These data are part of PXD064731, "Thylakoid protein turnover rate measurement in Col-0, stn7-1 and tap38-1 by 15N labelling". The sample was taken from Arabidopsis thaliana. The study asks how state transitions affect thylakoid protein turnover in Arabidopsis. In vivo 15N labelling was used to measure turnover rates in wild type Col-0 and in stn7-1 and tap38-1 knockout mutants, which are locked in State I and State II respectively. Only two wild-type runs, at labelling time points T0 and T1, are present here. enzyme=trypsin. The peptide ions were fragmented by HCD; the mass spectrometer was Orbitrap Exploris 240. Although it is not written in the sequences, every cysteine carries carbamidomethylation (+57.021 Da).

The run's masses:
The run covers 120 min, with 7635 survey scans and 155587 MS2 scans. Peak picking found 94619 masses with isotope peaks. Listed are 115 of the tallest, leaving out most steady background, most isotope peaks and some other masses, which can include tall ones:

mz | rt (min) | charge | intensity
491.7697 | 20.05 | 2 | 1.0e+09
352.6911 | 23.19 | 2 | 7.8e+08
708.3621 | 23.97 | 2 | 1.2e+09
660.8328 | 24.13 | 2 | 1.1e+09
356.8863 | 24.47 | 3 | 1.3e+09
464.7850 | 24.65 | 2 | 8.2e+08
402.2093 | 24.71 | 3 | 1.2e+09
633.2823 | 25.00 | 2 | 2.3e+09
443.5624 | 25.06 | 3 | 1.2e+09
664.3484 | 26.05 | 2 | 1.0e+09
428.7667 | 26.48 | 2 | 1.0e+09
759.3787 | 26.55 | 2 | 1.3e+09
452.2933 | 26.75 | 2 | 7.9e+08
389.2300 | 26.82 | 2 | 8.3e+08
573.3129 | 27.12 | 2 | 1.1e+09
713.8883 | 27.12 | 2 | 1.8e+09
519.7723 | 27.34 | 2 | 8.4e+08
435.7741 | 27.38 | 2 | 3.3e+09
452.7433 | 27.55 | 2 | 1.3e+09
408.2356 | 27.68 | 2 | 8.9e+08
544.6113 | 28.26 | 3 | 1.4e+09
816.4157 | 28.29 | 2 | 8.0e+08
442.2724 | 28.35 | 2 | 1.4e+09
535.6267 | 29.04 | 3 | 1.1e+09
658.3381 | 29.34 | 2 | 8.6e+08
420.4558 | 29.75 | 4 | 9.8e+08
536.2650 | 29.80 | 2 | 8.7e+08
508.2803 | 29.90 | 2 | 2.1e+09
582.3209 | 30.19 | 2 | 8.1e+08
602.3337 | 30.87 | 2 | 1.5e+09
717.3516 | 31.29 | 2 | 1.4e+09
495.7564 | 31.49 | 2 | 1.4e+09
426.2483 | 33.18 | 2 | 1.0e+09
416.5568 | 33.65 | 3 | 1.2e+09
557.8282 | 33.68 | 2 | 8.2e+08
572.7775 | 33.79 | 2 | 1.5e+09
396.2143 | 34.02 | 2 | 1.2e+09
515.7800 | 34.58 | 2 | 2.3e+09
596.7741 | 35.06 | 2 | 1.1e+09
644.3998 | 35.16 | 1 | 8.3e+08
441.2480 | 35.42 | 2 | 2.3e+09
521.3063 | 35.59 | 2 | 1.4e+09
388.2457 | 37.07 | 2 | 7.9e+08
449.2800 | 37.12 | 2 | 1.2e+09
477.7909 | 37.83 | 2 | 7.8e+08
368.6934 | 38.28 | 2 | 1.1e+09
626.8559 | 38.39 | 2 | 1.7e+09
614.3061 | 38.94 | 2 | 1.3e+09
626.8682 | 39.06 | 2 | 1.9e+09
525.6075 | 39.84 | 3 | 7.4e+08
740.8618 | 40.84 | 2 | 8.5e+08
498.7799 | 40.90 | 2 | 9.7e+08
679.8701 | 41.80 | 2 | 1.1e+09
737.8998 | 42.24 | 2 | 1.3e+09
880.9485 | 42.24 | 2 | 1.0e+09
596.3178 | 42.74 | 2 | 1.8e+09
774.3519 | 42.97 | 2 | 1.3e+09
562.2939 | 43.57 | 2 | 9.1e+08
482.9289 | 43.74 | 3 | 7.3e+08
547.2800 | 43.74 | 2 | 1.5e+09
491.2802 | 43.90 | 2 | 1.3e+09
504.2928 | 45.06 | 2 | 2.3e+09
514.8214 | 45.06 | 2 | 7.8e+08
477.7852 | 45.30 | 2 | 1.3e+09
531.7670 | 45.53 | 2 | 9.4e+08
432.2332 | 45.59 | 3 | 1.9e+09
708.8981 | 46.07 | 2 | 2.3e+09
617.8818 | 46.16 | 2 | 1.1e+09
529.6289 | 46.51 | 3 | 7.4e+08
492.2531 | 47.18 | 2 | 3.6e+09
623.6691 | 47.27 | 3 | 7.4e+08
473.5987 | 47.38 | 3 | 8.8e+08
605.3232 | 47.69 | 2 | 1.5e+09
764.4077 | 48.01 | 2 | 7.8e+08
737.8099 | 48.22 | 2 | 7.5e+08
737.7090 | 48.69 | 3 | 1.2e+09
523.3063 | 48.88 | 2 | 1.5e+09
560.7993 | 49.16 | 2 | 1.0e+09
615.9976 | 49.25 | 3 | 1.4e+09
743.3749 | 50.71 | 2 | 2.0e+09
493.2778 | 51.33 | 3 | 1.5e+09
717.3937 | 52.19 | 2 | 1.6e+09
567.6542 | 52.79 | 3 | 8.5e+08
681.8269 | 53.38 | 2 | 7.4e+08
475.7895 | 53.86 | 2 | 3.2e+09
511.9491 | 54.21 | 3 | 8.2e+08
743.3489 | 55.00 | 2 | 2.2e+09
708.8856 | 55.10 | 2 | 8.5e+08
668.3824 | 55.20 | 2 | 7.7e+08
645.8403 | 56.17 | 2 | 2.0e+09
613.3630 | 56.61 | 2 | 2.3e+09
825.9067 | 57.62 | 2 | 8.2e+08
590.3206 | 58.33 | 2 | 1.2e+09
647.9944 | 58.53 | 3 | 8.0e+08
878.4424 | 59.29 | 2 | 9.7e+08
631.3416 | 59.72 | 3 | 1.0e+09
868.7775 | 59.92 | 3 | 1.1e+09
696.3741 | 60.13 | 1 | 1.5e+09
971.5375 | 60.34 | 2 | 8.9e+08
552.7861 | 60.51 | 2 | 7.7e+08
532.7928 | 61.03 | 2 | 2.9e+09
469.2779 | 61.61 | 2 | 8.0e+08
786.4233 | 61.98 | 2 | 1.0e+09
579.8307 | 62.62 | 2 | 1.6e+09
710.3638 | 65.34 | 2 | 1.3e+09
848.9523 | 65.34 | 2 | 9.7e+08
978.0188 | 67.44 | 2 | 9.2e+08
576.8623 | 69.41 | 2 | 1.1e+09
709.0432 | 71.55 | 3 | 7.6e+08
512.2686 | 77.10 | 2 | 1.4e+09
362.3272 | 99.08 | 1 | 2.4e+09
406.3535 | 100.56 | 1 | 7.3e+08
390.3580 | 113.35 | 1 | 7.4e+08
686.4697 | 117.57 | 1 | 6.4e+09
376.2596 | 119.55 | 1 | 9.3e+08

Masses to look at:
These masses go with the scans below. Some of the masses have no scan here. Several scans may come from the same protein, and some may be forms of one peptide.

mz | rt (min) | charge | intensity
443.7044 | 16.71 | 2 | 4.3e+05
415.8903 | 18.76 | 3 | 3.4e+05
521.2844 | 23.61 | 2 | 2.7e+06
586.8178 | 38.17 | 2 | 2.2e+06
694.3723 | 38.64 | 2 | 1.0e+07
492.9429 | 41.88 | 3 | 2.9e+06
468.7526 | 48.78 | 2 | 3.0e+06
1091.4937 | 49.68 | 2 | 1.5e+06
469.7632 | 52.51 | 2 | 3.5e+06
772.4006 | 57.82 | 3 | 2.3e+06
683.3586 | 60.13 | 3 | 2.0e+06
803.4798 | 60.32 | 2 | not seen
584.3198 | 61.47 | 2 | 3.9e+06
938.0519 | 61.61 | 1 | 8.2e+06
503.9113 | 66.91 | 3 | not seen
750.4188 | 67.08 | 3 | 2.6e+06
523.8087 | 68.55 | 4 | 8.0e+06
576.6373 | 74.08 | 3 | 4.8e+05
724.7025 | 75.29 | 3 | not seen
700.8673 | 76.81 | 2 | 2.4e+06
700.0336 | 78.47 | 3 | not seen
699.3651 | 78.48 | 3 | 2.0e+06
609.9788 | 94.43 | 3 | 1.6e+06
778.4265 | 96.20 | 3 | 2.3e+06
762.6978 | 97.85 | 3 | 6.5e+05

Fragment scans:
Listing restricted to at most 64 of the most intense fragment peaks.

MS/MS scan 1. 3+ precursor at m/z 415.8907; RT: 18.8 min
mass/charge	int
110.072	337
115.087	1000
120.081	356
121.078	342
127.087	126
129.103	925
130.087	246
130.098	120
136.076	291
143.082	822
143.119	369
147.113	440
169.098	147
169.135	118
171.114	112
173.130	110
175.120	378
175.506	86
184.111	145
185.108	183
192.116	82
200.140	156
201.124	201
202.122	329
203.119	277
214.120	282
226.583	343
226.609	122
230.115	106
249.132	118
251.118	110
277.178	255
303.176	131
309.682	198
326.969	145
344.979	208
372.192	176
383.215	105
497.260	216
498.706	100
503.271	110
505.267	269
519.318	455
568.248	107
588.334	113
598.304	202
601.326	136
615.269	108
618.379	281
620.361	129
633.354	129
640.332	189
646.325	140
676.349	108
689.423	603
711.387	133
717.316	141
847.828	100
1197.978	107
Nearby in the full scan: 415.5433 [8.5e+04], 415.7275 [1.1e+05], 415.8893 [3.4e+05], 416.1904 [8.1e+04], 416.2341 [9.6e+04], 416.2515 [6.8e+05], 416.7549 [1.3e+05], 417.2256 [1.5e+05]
Annotated peaks:
| m/z | ion |
|---|---|
| 175.120 | y1 |
| 383.215 | y3 |
| 497.260 | y4 |
| 249.132 | y4++ |
| 598.304 | y5 |
| 711.387 | y6 |
| 110.072 | Imm-H |
| 120.081 | Imm-F |
Best hit: KFMQLTNAHR
Certainty: 0.90
From: ATP synthase subunit O, mitochondrial (At5g13450, Q96251)

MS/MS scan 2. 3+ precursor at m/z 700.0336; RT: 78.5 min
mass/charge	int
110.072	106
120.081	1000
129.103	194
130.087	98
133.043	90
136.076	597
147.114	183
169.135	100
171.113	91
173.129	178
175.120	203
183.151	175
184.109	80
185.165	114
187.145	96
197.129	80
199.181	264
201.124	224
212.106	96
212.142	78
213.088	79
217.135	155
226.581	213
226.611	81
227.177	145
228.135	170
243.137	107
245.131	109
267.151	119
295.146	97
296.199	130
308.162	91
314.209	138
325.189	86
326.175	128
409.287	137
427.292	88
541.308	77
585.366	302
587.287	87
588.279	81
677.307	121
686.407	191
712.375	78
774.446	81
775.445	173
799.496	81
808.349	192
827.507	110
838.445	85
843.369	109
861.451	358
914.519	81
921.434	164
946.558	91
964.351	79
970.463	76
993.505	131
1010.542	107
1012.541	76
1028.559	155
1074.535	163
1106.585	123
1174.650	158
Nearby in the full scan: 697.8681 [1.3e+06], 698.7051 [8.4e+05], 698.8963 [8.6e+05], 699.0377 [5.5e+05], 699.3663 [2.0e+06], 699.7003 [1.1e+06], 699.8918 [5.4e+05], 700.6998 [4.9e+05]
Annotated peaks:
| m/z | ion |
|---|---|
| 147.114 | y1 |
| 187.145 | y3++ |
| 585.366 | y5 |
| 686.407 | y6 |
| 799.496 | y7 |
| 914.519 | y8 |
| 1028.559 | y9 |
| 228.135 | b2 |
| 129.103 | y1-H2O |
| 130.087 | y1-NH3 |
| 1010.542 | y9-H2O |
| 326.175 | PDL internal |
| 133.043 | Imm-C(cam) |
| 136.076 | Imm-Y |
Best hit: VQQYCYLLNDLTPDLLK isolated at M+2
Certainty: 0.98
From: Protein translocase subunit SECA1, chloroplastic (SECA1, Q9SYI0)

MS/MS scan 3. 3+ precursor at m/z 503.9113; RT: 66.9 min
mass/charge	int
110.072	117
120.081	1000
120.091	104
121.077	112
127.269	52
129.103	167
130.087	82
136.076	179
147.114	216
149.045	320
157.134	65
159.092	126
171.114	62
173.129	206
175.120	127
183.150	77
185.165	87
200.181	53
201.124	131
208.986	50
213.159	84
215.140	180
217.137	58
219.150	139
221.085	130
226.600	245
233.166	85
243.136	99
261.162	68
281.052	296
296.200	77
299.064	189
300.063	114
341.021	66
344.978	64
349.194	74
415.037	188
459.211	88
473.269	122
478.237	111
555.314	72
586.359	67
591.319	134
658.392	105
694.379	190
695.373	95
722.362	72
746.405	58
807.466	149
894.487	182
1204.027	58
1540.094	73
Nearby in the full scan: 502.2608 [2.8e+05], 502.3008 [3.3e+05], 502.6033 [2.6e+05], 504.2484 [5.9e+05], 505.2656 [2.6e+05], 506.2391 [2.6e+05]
Annotated peaks:
| m/z | ion |
|---|---|
| 147.114 | y1 |
| 349.194 | y3 |
| 478.237 | y4 |
| 591.319 | y5 |
| 722.362 | y6 |
| 243.136 | b2 |
| 459.211 | b4 |
| 129.103 | y1-H2O |
| 130.087 | y1-NH3 |
| 215.140 | a2 |
Best hit: IETDLSEMIEAMK
Certainty: 0.90
From: ATP synthase subunit O, mitochondrial (At5g13450, Q96251)

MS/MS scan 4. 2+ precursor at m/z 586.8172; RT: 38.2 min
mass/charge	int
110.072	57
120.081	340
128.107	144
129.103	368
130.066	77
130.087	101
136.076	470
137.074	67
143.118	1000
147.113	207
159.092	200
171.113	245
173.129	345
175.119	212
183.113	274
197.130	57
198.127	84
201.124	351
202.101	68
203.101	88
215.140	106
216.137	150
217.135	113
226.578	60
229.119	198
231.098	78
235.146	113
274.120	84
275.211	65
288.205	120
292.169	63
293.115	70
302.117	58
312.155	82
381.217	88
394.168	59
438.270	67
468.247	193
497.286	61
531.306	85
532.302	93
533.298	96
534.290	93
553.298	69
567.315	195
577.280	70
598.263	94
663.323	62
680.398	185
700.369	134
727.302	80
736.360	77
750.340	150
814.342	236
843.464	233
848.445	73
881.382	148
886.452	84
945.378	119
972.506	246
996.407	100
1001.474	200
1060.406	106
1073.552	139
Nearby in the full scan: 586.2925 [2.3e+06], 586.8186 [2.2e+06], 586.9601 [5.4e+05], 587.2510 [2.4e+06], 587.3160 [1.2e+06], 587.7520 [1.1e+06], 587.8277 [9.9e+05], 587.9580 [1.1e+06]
Annotated peaks:
| m/z | ion |
|---|---|
| 147.113 | y1 |
| 381.217 | y3 |
| 468.247 | y4 |
| 567.315 | y5 |
| 680.398 | y6 |
| 843.464 | y7 |
| 972.506 | y8 |
| 1073.552 | y9 |
| 201.124 | b2 |
| 129.103 | y1-H2O |
| 130.087 | y1-NH3 |
| 183.113 | b2-H2O |
| 312.155 | b3-H2O |
| 173.129 | a2 |
| 120.081 | Imm-F |
| 136.076 | Imm-Y |
Best hit: VTEYIVSSFK
Certainty: 0.99
From: Eukaryotic translation initiation factor 3 subunit M (F14P3.15, Q8W4A0)

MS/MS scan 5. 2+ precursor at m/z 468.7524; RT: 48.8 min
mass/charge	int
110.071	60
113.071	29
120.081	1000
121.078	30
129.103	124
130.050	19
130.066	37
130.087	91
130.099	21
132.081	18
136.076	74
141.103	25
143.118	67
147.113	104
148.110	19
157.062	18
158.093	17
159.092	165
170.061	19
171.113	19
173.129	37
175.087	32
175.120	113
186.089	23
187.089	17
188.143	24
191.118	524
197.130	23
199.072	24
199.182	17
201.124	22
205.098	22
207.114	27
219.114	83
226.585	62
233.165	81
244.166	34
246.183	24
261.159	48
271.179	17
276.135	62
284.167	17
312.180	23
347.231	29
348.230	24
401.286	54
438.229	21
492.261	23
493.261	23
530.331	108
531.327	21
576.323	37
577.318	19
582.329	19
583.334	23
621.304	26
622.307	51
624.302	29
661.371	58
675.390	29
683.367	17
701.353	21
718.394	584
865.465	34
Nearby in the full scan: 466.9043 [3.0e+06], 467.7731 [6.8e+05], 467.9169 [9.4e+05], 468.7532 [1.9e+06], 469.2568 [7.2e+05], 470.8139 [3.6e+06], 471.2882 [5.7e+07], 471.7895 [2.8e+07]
Annotated peaks:
| m/z | ion |
|---|---|
| 175.120 | y1 |
| 401.286 | y3 |
| 530.331 | y4 |
| 661.371 | y5 |
| 718.394 | y6 |
| 865.465 | y7 |
| 219.114 | b2 |
| 276.135 | b3 |
| 158.093 | y1-NH3 |
| 271.179 | y2-NH3 |
| 191.118 | a2 |
| 205.098 | FG internal |
| 120.081 | Imm-F |
Best hit: AFGMELLR
Certainty: 0.99
From: Probable lactoylglutathione lyase, chloroplastic (At1g67280, Q8W593)

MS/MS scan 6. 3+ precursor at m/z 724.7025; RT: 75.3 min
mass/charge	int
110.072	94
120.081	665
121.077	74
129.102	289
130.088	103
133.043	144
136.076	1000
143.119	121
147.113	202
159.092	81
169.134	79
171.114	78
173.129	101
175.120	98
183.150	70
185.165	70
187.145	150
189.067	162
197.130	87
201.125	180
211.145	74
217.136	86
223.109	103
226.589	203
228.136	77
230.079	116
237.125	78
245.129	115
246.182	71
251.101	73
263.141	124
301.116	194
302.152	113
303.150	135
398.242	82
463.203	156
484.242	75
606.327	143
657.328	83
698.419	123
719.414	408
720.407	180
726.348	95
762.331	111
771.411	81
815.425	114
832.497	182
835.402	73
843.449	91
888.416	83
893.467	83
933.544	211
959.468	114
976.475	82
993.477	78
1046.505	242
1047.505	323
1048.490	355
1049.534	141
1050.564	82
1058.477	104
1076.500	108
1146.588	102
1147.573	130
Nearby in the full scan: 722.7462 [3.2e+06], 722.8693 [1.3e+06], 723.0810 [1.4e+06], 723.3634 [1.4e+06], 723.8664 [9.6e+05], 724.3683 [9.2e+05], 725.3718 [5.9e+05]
Annotated peaks:
| m/z | ion |
|---|---|
| 147.113 | y1 |
| 246.182 | y2 |
| 606.327 | y5 |
| 719.414 | y6 |
| 832.497 | y7 |
| 933.544 | y8 |
| 201.125 | b2 |
| 815.425 | b7 |
| 1076.500 | b9 |
| 129.102 | y1-H2O |
| 130.088 | y1-NH3 |
| 1058.477 | b9-H2O |
| 173.129 | a2 |
| 133.043 | Imm-C(cam) |
| 136.076 | Imm-Y |
Best hit: ISEKDLECTYTIICSIVK
Certainty: 0.99
From: Eukaryotic translation initiation factor 3 subunit M (F14P3.15, Q8W4A0)

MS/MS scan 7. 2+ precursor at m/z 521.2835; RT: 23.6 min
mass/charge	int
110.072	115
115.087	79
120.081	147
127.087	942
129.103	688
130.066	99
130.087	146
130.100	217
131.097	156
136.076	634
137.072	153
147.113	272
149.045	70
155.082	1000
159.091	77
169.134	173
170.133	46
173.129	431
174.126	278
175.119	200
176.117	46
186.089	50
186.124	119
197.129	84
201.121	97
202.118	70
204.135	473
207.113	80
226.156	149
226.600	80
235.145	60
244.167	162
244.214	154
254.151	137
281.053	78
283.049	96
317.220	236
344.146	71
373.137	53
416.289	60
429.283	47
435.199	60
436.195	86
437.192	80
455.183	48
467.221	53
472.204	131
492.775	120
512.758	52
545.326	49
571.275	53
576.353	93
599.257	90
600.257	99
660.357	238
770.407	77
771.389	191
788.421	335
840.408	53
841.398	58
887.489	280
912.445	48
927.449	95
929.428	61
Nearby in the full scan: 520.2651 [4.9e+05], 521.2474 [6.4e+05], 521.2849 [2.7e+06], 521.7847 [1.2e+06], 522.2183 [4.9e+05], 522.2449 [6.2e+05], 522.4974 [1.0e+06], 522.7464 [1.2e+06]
Annotated peaks:
| m/z | ion |
|---|---|
| 147.113 | y1 |
| 204.135 | y2 |
| 317.220 | y3 |
| 416.289 | y4 |
| 545.326 | y5 |
| 660.357 | y6 |
| 788.421 | y7 |
| 887.489 | y8 |
| 492.775 | y9++ |
| 155.082 | b2 |
| 254.151 | b3 |
| 129.103 | y1-H2O |
| 130.087 | y1-NH3 |
| 186.124 | y2-H2O |
| 770.407 | y7-H2O |
| 771.389 | y7-NH3 |
| 137.072 | b2-H2O |
| 127.087 | a2 |
| 226.156 | a3 |
| 169.134 | PV-CO internal |
| 197.129 | PV internal |
| 344.146 | DEV internal |
| 373.137 | QDE internal |
| 472.204 | VQDE internal |
Best hit: GPVQDEVIGK
Certainty: 0.99
From: Protein translocase subunit SECA1, chloroplastic (SECA1, Q9SYI0)

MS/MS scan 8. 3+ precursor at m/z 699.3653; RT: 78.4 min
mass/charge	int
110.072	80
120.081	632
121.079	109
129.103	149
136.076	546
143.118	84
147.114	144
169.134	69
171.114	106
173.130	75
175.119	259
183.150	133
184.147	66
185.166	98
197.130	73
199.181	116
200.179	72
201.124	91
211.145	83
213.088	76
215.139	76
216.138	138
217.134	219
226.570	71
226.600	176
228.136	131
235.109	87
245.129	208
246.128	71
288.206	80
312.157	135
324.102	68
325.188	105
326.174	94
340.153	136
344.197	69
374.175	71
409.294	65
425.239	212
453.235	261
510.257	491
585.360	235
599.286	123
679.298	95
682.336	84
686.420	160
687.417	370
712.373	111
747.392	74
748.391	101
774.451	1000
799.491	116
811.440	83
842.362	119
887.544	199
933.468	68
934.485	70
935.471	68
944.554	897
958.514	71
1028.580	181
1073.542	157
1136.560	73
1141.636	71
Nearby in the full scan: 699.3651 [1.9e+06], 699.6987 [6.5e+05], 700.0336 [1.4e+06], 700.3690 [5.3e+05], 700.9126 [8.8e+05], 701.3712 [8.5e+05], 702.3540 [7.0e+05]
Annotated peaks:
| m/z | ion |
|---|---|
| 147.114 | y1 |
| 585.360 | y5 |
| 686.420 | y6 |
| 799.491 | y7 |
| 1028.580 | y9 |
| 1141.636 | y10 |
| 228.136 | b2 |
| 679.298 | b5 |
| 842.362 | b6 |
| 129.103 | y1-H2O |
| 136.076 | Imm-Y |
Best hit: VQQYCYLLNDLTPDLLK
Certainty: 0.99
From: Protein translocase subunit SECA1, chloroplastic (SECA1, Q9SYI0)

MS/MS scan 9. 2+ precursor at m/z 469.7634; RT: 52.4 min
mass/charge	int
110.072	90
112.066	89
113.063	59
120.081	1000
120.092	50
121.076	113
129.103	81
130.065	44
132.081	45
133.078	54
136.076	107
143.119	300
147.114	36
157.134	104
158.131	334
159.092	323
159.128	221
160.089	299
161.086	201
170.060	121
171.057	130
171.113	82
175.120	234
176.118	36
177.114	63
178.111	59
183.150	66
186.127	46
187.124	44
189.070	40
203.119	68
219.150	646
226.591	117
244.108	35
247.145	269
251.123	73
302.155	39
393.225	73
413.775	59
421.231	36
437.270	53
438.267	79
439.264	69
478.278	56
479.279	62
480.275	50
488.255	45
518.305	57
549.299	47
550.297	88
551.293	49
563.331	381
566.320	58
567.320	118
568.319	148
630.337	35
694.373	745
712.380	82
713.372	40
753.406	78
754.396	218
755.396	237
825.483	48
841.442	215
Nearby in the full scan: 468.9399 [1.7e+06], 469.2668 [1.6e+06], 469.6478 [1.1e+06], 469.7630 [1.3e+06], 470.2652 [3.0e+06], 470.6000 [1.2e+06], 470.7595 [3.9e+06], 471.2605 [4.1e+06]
Annotated peaks:
| m/z | ion |
|---|---|
| 147.114 | y1 |
| 478.278 | y4 |
| 549.299 | y5 |
| 753.406 | y7 |
| 186.127 | b2 |
| 129.103 | y1-H2O |
| 158.131 | a2 |
| 120.081 | Imm-F |
Best hit: KGGFASIMK
Certainty: 0.25
From: hypothetical protein (AT9943_LOCUS9606, A0A7G2EKF2), if the peptide is right

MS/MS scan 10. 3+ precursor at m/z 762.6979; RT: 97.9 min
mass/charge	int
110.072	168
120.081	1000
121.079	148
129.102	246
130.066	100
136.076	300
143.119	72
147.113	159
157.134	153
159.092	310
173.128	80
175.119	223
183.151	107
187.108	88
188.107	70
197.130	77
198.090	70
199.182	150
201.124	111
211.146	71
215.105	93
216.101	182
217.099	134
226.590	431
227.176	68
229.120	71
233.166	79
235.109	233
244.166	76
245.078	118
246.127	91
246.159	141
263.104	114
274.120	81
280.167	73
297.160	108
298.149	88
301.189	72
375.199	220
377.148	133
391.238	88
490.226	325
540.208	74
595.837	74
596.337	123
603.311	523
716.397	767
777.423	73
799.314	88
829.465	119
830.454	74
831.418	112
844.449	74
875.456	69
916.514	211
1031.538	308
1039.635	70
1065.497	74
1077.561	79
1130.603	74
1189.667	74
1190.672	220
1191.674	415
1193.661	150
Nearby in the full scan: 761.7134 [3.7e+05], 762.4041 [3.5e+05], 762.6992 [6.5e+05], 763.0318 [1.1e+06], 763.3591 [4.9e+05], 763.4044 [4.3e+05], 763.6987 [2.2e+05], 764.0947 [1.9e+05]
Annotated peaks:
| m/z | ion |
|---|---|
| 175.119 | y1 |
| 246.159 | y2 |
| 375.199 | y3 |
| 490.226 | y4 |
| 603.311 | y5 |
| 716.397 | y6 |
| 829.465 | y7 |
| 916.514 | y8 |
| 1031.538 | y9 |
| 1130.603 | y10 |
| 263.104 | b2 |
| 377.148 | b3 |
| 540.208 | b4 |
| 799.314 | b6 |
| 235.109 | a2 |
| 173.128 | SI-CO internal |
| 187.108 | VD-CO internal |
| 199.182 | IL-CO internal |
| 201.124 | SI internal |
| 215.105 | VD internal |
| 227.176 | IL internal |
| 229.120 | ID internal |
| 245.078 | DE internal |
| 120.081 | Imm-F |
| 136.076 | Imm-Y |
Best hit: DFNYCVIDEVDSILIDEAR
Certainty: 0.99
From: Protein translocase subunit SECA1, chloroplastic (SECA1, Q9SYI0)

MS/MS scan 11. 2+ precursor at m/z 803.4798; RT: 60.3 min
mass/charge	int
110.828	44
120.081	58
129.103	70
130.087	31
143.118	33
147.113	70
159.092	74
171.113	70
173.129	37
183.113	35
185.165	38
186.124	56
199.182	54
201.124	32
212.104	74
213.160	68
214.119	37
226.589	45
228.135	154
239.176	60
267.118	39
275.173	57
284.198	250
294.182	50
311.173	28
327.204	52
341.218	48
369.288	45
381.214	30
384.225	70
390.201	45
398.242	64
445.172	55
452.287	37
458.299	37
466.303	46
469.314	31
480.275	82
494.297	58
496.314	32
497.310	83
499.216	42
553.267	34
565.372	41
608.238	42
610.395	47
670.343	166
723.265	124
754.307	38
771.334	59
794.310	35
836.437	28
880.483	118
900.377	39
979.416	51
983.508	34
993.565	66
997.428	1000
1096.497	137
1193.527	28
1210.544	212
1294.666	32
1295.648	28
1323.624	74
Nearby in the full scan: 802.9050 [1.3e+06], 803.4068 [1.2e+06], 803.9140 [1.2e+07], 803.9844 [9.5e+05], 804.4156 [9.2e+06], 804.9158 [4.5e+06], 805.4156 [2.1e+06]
Annotated peaks:
| m/z | ion |
|---|---|
| 147.113 | y1 |
| 670.343 | y6 |
| 880.483 | y8 |
| 993.565 | y9 |
| 213.160 | b2 |
| 129.103 | y1-H2O |
| 130.087 | y1-NH3 |
| 496.314 | b5-H2O |
| 185.165 | a2 |
Best hit: VLVTTVIPLPPAEEK
Certainty: 0.90
From: ATP synthase subunit O, mitochondrial (At5g13450, Q96251)

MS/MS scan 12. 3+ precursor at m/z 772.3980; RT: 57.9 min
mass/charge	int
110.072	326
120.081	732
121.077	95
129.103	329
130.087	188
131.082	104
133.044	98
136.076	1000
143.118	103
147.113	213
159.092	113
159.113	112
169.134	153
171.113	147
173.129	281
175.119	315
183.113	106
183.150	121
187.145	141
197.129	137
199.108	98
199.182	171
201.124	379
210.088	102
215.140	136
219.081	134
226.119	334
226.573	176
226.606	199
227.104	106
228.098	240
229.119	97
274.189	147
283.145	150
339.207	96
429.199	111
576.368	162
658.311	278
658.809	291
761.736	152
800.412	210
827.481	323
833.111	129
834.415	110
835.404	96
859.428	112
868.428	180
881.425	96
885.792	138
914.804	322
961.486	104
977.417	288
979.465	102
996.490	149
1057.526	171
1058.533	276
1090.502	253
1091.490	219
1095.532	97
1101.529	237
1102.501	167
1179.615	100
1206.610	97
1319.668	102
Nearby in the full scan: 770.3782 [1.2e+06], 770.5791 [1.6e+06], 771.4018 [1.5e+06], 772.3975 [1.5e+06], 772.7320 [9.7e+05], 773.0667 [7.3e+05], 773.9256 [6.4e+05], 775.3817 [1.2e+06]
Annotated peaks:
| m/z | ion |
|---|---|
| 147.113 | y1 |
| 868.428 | y7 |
| 996.490 | y8 |
| 1101.529 | y19++ |
| 201.124 | b2 |
| 1206.610 | b11 |
| 1319.668 | b12 |
| 129.103 | y1-H2O |
| 130.087 | y1-NH3 |
| 979.465 | y8-NH3 |
| 835.404 | y14-NH3++ |
| 183.113 | b2-H2O |
| 173.129 | a2 |
| 429.199 | EEVA internal |
| 110.072 | Imm-H |
| 120.081 | Imm-F |
| 133.044 | Imm-C(cam) |
Best hit: ISEEVAHPETLLQFCVEVSK
Certainty: 0.90
From: MLP-like protein 28 (MLP28, Q9SSK9)

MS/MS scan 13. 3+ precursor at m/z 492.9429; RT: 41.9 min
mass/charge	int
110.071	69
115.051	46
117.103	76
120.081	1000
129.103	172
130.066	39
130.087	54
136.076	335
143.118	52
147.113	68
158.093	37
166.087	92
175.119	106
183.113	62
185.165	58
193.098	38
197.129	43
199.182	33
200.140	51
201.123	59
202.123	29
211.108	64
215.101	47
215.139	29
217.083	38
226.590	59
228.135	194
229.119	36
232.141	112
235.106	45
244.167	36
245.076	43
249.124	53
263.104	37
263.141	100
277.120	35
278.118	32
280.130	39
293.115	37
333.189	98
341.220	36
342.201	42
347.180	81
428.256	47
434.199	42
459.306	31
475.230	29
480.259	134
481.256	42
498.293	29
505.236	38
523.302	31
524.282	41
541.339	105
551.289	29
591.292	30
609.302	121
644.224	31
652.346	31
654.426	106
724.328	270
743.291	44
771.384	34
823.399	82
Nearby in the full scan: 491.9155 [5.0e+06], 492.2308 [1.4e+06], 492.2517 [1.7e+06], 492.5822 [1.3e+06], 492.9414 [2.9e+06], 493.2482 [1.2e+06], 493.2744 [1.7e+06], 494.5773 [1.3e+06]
Annotated peaks:
| m/z | ion |
|---|---|
| 175.119 | y1 |
| 232.141 | y2 |
| 333.189 | y3 |
| 480.259 | y4 |
| 609.302 | y5 |
| 724.328 | y6 |
| 823.399 | y7 |
| 200.140 | b2 |
| 428.256 | b4 |
| 541.339 | b5 |
| 654.426 | b6 |
| 158.093 | y1-NH3 |
| 591.292 | y5-H2O |
| 183.113 | b2-NH3 |
| 201.123 | EV-CO internal |
| 211.108 | EV-H2O internal |
| 217.083 | DE-CO internal |
| 229.119 | EV internal |
| 245.076 | DE internal |
| 249.124 | FT internal |
| 277.120 | EF internal |
| 342.201 | EVL internal |
| 120.081 | Imm-F |
Best hit: AKEVLIVDEFTGR
Certainty: 0.99
From: Protein translocase subunit SECA1, chloroplastic (SECA1, Q9SYI0)

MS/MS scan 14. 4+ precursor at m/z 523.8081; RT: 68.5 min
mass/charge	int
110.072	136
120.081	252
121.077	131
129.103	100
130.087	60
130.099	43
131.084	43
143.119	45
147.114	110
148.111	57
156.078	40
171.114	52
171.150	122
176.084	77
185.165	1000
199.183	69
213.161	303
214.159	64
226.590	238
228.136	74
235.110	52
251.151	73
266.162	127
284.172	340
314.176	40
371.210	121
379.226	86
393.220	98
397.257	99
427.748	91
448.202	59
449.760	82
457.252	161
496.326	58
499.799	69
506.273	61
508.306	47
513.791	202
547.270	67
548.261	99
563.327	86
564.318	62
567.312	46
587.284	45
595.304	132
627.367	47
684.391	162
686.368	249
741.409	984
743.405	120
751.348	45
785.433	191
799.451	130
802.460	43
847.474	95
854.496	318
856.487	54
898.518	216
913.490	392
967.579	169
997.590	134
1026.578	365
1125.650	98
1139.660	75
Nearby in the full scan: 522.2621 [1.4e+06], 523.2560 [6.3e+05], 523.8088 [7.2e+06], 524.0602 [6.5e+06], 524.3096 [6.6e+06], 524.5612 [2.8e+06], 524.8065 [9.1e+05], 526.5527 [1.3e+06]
Annotated peaks:
| m/z | ion |
|---|---|
| 147.114 | y1 |
| 284.172 | y2 |
| 397.257 | y3 |
| 496.326 | y4 |
| 627.367 | y5 |
| 684.391 | y6 |
| 741.409 | y7 |
| 371.210 | y7++ |
| 854.496 | y8 |
| 427.748 | y8++ |
| 967.579 | y9 |
| 213.161 | b2 |
| 898.518 | b8 |
| 449.760 | b8++ |
| 997.590 | b9 |
| 1125.650 | b10 |
| 563.327 | b10++ |
| 129.103 | y1-H2O |
| 130.087 | y1-NH3 |
| 266.162 | y2-H2O |
| 185.165 | a2 |
| 143.119 | LG-CO internal |
| 171.114 | LG internal |
| 228.136 | VQ internal |
| 251.151 | LH internal |
| 587.284 | PFDVQ internal |
| 110.072 | Imm-H |
| 120.081 | Imm-F |
Best hit: VLGLRPFDVQLIGGMVLHK
Certainty: 0.99
From: Protein translocase subunit SECA1, chloroplastic (SECA1, Q9SYI0)

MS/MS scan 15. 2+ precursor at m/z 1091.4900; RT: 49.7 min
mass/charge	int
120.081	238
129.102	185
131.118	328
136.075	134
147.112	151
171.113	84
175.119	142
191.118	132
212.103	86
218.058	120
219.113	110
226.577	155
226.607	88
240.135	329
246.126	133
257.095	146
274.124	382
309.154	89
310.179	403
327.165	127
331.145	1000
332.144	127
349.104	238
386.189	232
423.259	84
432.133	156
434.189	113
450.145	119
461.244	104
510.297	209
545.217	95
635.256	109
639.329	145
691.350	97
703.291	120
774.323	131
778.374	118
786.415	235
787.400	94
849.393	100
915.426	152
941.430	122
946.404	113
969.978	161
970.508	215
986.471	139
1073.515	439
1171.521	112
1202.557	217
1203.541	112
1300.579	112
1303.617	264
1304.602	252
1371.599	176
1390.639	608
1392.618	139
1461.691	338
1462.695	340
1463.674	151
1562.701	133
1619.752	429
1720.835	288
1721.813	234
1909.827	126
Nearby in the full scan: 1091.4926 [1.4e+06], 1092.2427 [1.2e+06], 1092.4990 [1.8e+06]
Annotated peaks:
| m/z | ion |
|---|---|
| 147.112 | y1 |
| 310.179 | y2 |
| 423.259 | y3 |
| 510.297 | y4 |
| 639.329 | y5 |
| 786.415 | y6 |
| 986.471 | y8 |
| 1073.515 | y9 |
| 1202.557 | y10 |
| 1303.617 | y11 |
| 1390.639 | y12 |
| 1461.691 | y13 |
| 1562.701 | y14 |
| 1619.752 | y15 |
| 274.124 | b2 |
| 331.145 | b3 |
| 129.102 | y1-H2O |
| 946.404 | y18-NH3++ |
| 545.217 | b5-H2O |
| 703.291 | b7-H2O |
| 774.323 | b8-H2O |
| 246.126 | a2 |
| 218.058 | CG internal |
| 450.145 | CGMT internal |
| 120.081 | Imm-F |
| 136.075 | Imm-Y |
| 1462.695 | y13 M+1 |
Best hit: LCGMTGTASTESAEFESIYK
Certainty: 0.99
From: Protein translocase subunit SECA1, chloroplastic (SECA1, Q9SYI0)

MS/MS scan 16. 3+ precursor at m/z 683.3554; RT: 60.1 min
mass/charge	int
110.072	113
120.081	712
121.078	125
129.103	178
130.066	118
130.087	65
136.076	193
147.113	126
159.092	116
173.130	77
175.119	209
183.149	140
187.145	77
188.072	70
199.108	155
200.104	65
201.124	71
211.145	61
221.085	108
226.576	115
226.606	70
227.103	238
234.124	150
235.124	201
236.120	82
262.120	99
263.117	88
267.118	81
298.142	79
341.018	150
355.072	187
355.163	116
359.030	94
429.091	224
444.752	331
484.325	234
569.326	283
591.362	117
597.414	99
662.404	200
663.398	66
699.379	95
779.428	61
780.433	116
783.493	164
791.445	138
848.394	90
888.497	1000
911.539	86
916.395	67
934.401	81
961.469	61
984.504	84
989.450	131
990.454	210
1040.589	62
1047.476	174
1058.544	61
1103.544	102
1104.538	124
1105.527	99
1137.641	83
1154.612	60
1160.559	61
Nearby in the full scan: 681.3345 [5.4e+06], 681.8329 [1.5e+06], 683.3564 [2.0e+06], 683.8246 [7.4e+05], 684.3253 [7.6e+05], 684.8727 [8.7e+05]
Annotated peaks:
| m/z | ion |
|---|---|
| 175.119 | y1 |
| 591.362 | y5 |
| 662.404 | y6 |
| 791.445 | y7 |
| 888.497 | y8 |
| 444.752 | y8++ |
| 200.104 | b2 |
| 934.401 | b9 |
| 1047.476 | b10 |
| 1160.559 | b11 |
| 916.395 | b9-H2O |
| 298.142 | PEA internal |
| 120.081 | Imm-F |
Best hit: AQKGESMDSLLPEAFAVVR
Certainty: 0.90
From: Protein translocase subunit SECA1, chloroplastic (SECA1, Q9SYI0)

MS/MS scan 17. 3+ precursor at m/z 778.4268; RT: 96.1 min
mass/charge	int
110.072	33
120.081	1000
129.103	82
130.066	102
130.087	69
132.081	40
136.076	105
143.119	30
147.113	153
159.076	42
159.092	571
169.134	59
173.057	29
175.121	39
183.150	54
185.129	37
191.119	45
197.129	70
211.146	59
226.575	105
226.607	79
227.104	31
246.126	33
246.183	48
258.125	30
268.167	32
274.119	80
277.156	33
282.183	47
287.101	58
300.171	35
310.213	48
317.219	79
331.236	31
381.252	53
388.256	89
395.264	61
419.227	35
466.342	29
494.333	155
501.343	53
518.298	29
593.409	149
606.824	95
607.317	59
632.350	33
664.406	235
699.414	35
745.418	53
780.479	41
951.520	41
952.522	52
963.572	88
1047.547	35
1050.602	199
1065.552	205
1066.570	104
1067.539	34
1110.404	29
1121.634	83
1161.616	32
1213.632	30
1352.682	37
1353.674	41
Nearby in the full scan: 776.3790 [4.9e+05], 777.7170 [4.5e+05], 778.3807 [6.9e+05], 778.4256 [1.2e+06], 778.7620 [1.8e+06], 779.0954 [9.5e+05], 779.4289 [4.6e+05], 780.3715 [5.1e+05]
Annotated peaks:
| m/z | ion |
|---|---|
| 147.113 | y1 |
| 246.183 | y2 |
| 317.219 | y3 |
| 388.256 | y4 |
| 501.343 | y5 |
| 664.406 | y6 |
| 963.572 | y8 |
| 1050.602 | y9 |
| 1121.634 | y10 |
| 197.129 | b2 |
| 310.213 | b3 |
| 381.252 | b4 |
| 494.333 | b5 |
| 593.409 | b6 |
| 951.520 | b10 |
| 1065.552 | b11 |
| 129.103 | y1-H2O |
| 130.087 | y1-NH3 |
| 1047.547 | b11-H2O |
| 1352.682 | b14-H2O |
| 1353.674 | b14-NH3 |
| 169.134 | a2 |
| 466.342 | a5 |
| 159.076 | AS internal |
| 173.057 | N[Deamidated]G internal |
| 183.150 | PI-CO internal |
| 185.129 | IA internal |
| 211.146 | PI internal |
| 246.126 | SW-CO internal |
| 274.119 | SW internal |
| 277.156 | LY internal |
| 282.183 | PIA internal |
| 287.101 | N[Deamidated]GN internal |
| 300.171 | WL internal |
| 395.264 | PIAL internal |
| 419.227 | YIAA internal |
| 120.081 | Imm-F |
| 136.076 | Imm-Y |
| 159.092 | Imm-W |
Best hit: VPIALVGEN[Deamidated]GNFASWLYIAAVK
Certainty: 0.85
Other possibilities: VPIALVGENGN[Deamidated]FASWLYIAAVK, probability 0.05
Positional isomers that this scan does not fully resolve.
From: ATP synthase subunit O, mitochondrial (At5g13450, Q96251)

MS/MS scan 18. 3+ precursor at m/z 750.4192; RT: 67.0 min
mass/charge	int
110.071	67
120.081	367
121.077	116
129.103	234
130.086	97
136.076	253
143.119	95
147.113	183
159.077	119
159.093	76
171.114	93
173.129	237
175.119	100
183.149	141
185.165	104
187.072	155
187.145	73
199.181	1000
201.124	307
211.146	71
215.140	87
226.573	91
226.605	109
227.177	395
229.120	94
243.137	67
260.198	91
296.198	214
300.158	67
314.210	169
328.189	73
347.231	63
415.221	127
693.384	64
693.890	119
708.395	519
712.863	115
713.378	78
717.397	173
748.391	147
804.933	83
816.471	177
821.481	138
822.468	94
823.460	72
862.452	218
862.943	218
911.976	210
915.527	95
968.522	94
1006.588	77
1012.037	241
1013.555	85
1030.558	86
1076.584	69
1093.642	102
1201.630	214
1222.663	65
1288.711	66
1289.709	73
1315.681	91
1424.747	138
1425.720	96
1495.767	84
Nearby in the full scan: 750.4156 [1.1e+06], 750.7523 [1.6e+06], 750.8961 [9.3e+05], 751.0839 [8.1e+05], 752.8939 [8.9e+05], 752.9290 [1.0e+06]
Annotated peaks:
| m/z | ion |
|---|---|
| 147.113 | y1 |
| 260.198 | y2 |
| 347.231 | y3 |
| 708.395 | y6 |
| 821.481 | y7 |
| 1006.588 | y9 |
| 1093.642 | y10 |
| 1222.663 | y11 |
| 1424.747 | y13 |
| 712.863 | y13++ |
| 1495.767 | y14 |
| 748.391 | y14++ |
| 804.933 | y15++ |
| 862.452 | y16++ |
| 911.976 | y17++ |
| 968.522 | y18++ |
| 1012.037 | y19++ |
| 227.177 | b2 |
| 314.210 | b3 |
| 129.103 | y1-H2O |
| 130.086 | y1-NH3 |
| 296.198 | b3-H2O |
| 199.181 | a2 |
| 159.077 | AS internal |
| 173.129 | LS-CO internal |
| 183.149 | IP-CO internal |
| 201.124 | LS internal |
| 211.146 | IP internal |
| 229.120 | DL internal |
| 328.189 | LVD internal |
| 415.221 | SLVD internal |
| 136.076 | Imm-Y |
Best hit: LLSLVDLASDESGKIPYTSIK
Certainty: 0.99
From: Eukaryotic translation initiation factor 3 subunit M (F14P3.15, Q8W4A0)
Another precursor seems to contribute: DALGNDVVAAEWLK, 2+, precursor 750.89. Ions: b2 187.072, b3 300.158, y6 717.397, y7 816.471, y9 1030.558, y11 1201.630

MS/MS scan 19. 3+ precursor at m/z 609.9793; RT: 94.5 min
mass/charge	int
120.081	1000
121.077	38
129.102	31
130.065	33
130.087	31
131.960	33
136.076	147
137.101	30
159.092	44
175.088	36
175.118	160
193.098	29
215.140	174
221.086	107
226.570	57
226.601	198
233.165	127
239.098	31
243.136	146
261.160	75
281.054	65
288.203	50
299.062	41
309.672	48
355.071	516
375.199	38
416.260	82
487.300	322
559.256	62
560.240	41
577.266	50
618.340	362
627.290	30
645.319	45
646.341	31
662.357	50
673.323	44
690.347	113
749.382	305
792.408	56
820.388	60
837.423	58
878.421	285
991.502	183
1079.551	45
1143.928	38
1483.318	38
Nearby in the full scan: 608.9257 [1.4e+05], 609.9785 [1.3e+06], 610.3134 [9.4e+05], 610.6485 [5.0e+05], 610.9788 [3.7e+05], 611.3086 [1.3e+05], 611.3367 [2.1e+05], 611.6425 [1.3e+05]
Annotated peaks:
| m/z | ion |
|---|---|
| 175.118 | y1 |
| 288.203 | y2 |
| 416.260 | y3 |
| 487.300 | y4 |
| 618.340 | y5 |
| 309.672 | y5++ |
| 749.382 | y6 |
| 375.199 | y6++ |
| 878.421 | y7 |
| 991.502 | y8 |
| 243.136 | b2 |
| 577.266 | b5 |
| 690.347 | b6 |
| 837.423 | b7 |
| 1079.551 | b9 |
| 559.256 | b5-H2O |
| 560.240 | b5-NH3 |
| 673.323 | b6-NH3 |
| 820.388 | b7-NH3 |
| 215.140 | a2 |
| 233.165 | LF-CO internal |
| 261.160 | LF internal |
| 120.081 | Imm-F |
| 136.076 | Imm-Y |
Best hit: LEGYNLFLEMMAQIR
Certainty: 0.99
From: Protein translocase subunit SECA1, chloroplastic (SECA1, Q9SYI0)

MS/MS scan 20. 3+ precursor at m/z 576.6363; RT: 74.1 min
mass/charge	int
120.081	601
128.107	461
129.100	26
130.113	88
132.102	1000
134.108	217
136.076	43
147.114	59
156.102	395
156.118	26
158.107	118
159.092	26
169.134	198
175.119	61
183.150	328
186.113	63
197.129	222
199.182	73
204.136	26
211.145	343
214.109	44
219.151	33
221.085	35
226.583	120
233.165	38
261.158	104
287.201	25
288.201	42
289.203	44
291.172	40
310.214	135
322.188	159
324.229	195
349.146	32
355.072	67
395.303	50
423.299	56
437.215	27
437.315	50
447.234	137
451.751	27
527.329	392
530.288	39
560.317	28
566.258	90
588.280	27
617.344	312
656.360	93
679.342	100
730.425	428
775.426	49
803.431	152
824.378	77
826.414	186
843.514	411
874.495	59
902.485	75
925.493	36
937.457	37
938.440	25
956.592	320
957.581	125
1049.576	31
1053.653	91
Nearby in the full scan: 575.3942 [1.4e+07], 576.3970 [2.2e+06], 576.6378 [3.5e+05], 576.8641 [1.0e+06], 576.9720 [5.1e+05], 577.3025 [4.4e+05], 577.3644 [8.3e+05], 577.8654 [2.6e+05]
Annotated peaks:
| m/z | ion |
|---|---|
| 175.119 | y1 |
| 322.188 | y2 |
| 437.215 | y3 |
| 566.258 | y4 |
| 679.342 | y5 |
| 826.414 | y6 |
| 925.493 | y7 |
| 656.360 | b6 |
| 803.431 | b7 |
| 902.485 | b8 |
| 451.751 | b8++ |
| 1049.576 | b9 |
| 775.426 | a7 |
| 874.495 | a8 |
| 120.081 | Imm-F |
Best hit: RPPSAFFVFLEDFR
Certainty: 0.99
From: High mobility group B protein 4 (HMGB4, Q42344)
Another precursor seems to contribute: VPLILGIWGGK, 2+, precursor 576.86. Ions: y1 147.114, b2 197.129, y2 204.136, y3 261.158, b3 310.214, b4 423.299, y4 447.234, y6 617.344, y7 730.425, y8 843.514, y9 956.592, y10 1053.653

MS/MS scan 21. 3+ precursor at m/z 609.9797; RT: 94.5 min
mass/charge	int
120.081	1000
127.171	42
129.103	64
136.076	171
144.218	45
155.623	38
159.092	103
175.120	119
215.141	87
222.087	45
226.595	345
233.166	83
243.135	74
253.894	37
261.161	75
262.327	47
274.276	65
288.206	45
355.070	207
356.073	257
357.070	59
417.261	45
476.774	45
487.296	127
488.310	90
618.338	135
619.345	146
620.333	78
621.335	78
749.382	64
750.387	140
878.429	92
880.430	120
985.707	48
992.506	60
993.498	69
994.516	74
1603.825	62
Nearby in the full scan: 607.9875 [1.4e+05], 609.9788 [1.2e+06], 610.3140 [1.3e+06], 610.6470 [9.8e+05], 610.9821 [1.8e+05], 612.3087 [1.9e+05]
Same precursor as scan 19 and at about the same time. Shared peaks include that scan's b2, y1, y2, y4, y5, y6 and y7.
Annotated peaks:
| m/z | ion |
|---|---|
| 175.120 | y1 |
| 288.206 | y2 |
| 487.296 | y4 |
| 618.338 | y5 |
| 749.382 | y6 |
| 878.429 | y7 |
| 243.135 | b2 |
| 215.141 | a2 |
| 233.166 | LF-CO internal |
| 261.161 | LF internal |
| 120.081 | Imm-F |
| 136.076 | Imm-Y |
Best hit: LEGYNLFLEMMAQIR
Certainty: 0.99
From: Protein translocase subunit SECA1, chloroplastic (SECA1, Q9SYI0)

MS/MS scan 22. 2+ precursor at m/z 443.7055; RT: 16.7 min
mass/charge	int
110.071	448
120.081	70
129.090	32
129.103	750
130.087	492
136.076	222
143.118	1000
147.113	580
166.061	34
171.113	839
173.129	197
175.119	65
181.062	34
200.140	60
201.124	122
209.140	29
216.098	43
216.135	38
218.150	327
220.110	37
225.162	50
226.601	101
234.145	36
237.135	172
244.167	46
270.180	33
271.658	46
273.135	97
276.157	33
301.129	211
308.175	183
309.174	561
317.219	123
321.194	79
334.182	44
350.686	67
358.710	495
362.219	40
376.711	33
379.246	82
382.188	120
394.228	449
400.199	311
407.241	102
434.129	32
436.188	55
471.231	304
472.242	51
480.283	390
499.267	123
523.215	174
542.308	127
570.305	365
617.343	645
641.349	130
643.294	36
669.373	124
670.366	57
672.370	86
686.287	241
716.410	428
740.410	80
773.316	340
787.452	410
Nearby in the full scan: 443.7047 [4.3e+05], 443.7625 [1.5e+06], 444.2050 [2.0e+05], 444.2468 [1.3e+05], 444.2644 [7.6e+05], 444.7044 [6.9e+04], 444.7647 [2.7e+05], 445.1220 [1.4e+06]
Annotated peaks:
| m/z | ion |
|---|---|
| 147.113 | y1 |
| 276.157 | y2 |
| 436.188 | y3 |
| 523.215 | y4 |
| 686.287 | y5 |
| 773.316 | y6 |
| 201.124 | b2 |
| 129.103 | y1-H2O |
| 130.087 | y1-NH3 |
| 173.129 | a2 |
| 136.076 | Imm-Y |
Best hit: LSYSCEK
Certainty: 0.99
From: Protein translocase subunit SECA1, chloroplastic (SECA1, Q9SYI0)

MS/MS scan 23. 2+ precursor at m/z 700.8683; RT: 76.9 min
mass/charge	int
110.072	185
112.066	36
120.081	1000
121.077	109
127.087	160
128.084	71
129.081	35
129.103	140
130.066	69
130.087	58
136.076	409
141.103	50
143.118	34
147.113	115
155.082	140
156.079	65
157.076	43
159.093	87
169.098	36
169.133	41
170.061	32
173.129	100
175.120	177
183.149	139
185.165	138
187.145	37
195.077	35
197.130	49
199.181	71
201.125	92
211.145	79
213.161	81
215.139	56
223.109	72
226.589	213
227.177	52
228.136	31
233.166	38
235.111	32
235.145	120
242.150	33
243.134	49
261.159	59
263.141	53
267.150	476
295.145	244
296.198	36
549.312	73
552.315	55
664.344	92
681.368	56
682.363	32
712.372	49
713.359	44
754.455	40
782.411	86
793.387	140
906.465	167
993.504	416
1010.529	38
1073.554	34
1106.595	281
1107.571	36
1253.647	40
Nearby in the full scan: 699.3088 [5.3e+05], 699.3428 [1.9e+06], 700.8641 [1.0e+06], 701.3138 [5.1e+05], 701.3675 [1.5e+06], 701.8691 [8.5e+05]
Annotated peaks:
| m/z | ion |
|---|---|
| 175.120 | y1 |
| 549.312 | y4 |
| 664.344 | y5 |
| 793.387 | y6 |
| 906.465 | y7 |
| 993.504 | y8 |
| 1106.595 | y9 |
| 1253.647 | y10 |
| 295.145 | b2 |
| 267.150 | a2 |
| 173.129 | LS-CO internal |
| 201.125 | LS internal |
| 215.139 | LE-CO internal |
| 228.136 | NI internal |
| 233.166 | FL-CO internal |
| 243.134 | LE internal |
| 261.159 | FL internal |
| 120.081 | Imm-F |
Best hit: FFLSLEDNIFR
Certainty: 0.99
From: Protein translocase subunit SECA1, chloroplastic (SECA1, Q9SYI0)

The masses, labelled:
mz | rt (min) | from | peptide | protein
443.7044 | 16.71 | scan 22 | LSYSCEK | SECA1
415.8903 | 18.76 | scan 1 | KFMQLTNAHR | At5g13450
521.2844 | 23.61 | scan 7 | GPVQDEVIGK | SECA1
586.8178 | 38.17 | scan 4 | VTEYIVSSFK | F14P3.15
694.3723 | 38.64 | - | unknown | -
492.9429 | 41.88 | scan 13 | AKEVLIVDEFTGR | SECA1
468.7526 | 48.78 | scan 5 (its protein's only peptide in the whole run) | AFGMELLR | At1g67280 (rests on one peptide)
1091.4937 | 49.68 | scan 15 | LCGMTGTASTESAEFESIYK | SECA1
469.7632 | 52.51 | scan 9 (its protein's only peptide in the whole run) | KGGFASIMK (only a guess) | hypothetical protein (A0A7G2EKF2), if the peptide is right (rests on one peptide)
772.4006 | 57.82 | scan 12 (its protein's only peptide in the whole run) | ISEEVAHPETLLQFCVEVSK | MLP28 (rests on one peptide)
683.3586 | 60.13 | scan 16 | AQKGESMDSLLPEAFAVVR | SECA1
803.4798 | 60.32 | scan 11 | VLVTTVIPLPPAEEK | At5g13450
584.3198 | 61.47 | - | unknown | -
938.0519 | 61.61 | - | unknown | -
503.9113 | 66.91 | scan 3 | IETDLSEMIEAMK | At5g13450
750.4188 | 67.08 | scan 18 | LLSLVDLASDESGKIPYTSIK | F14P3.15
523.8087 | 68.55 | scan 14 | VLGLRPFDVQLIGGMVLHK | SECA1
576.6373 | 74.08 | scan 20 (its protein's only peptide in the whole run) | RPPSAFFVFLEDFR | HMGB4 (rests on one peptide)
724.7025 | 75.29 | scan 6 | ISEKDLECTYTIICSIVK | F14P3.15
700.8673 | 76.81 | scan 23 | FFLSLEDNIFR | SECA1
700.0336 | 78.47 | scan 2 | VQQYCYLLNDLTPDLLK isolated at M+2 | SECA1
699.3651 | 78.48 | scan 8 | VQQYCYLLNDLTPDLLK | SECA1
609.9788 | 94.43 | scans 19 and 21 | LEGYNLFLEMMAQIR | SECA1
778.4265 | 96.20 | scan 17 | VPIALVGEN[Deamidated]GNFASWLYIAAVK (site uncertain) | At5g13450
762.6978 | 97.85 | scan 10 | DFNYCVIDEVDSILIDEAR | SECA1

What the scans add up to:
- Scans 1, 3, 11 and 17: 4 peptides of ATP synthase subunit O, mitochondrial (At5g13450, Q96251). These scans cover residues 49-70, 77-89, 147-156 and 161-175 of its 238 residues.
- Scans 2, 7, 8, 10, 13, 14, 15, 16, 19, 21, 22 and 23: 10 peptides of Protein translocase subunit SECA1, chloroplastic (SECA1, Q9SYI0). These scans cover residues 128-146, 152-170, 276-294, 385-397, 442-461, 656-672, 733-743, 856-872 and 954-968 of its 1022 residues.
- Scans 4, 6 and 18: 3 peptides of Eukaryotic translation initiation factor 3 subunit M (F14P3.15, Q8W4A0). These scans cover residues 71-88, 151-160 and 301-321 of its 417 residues.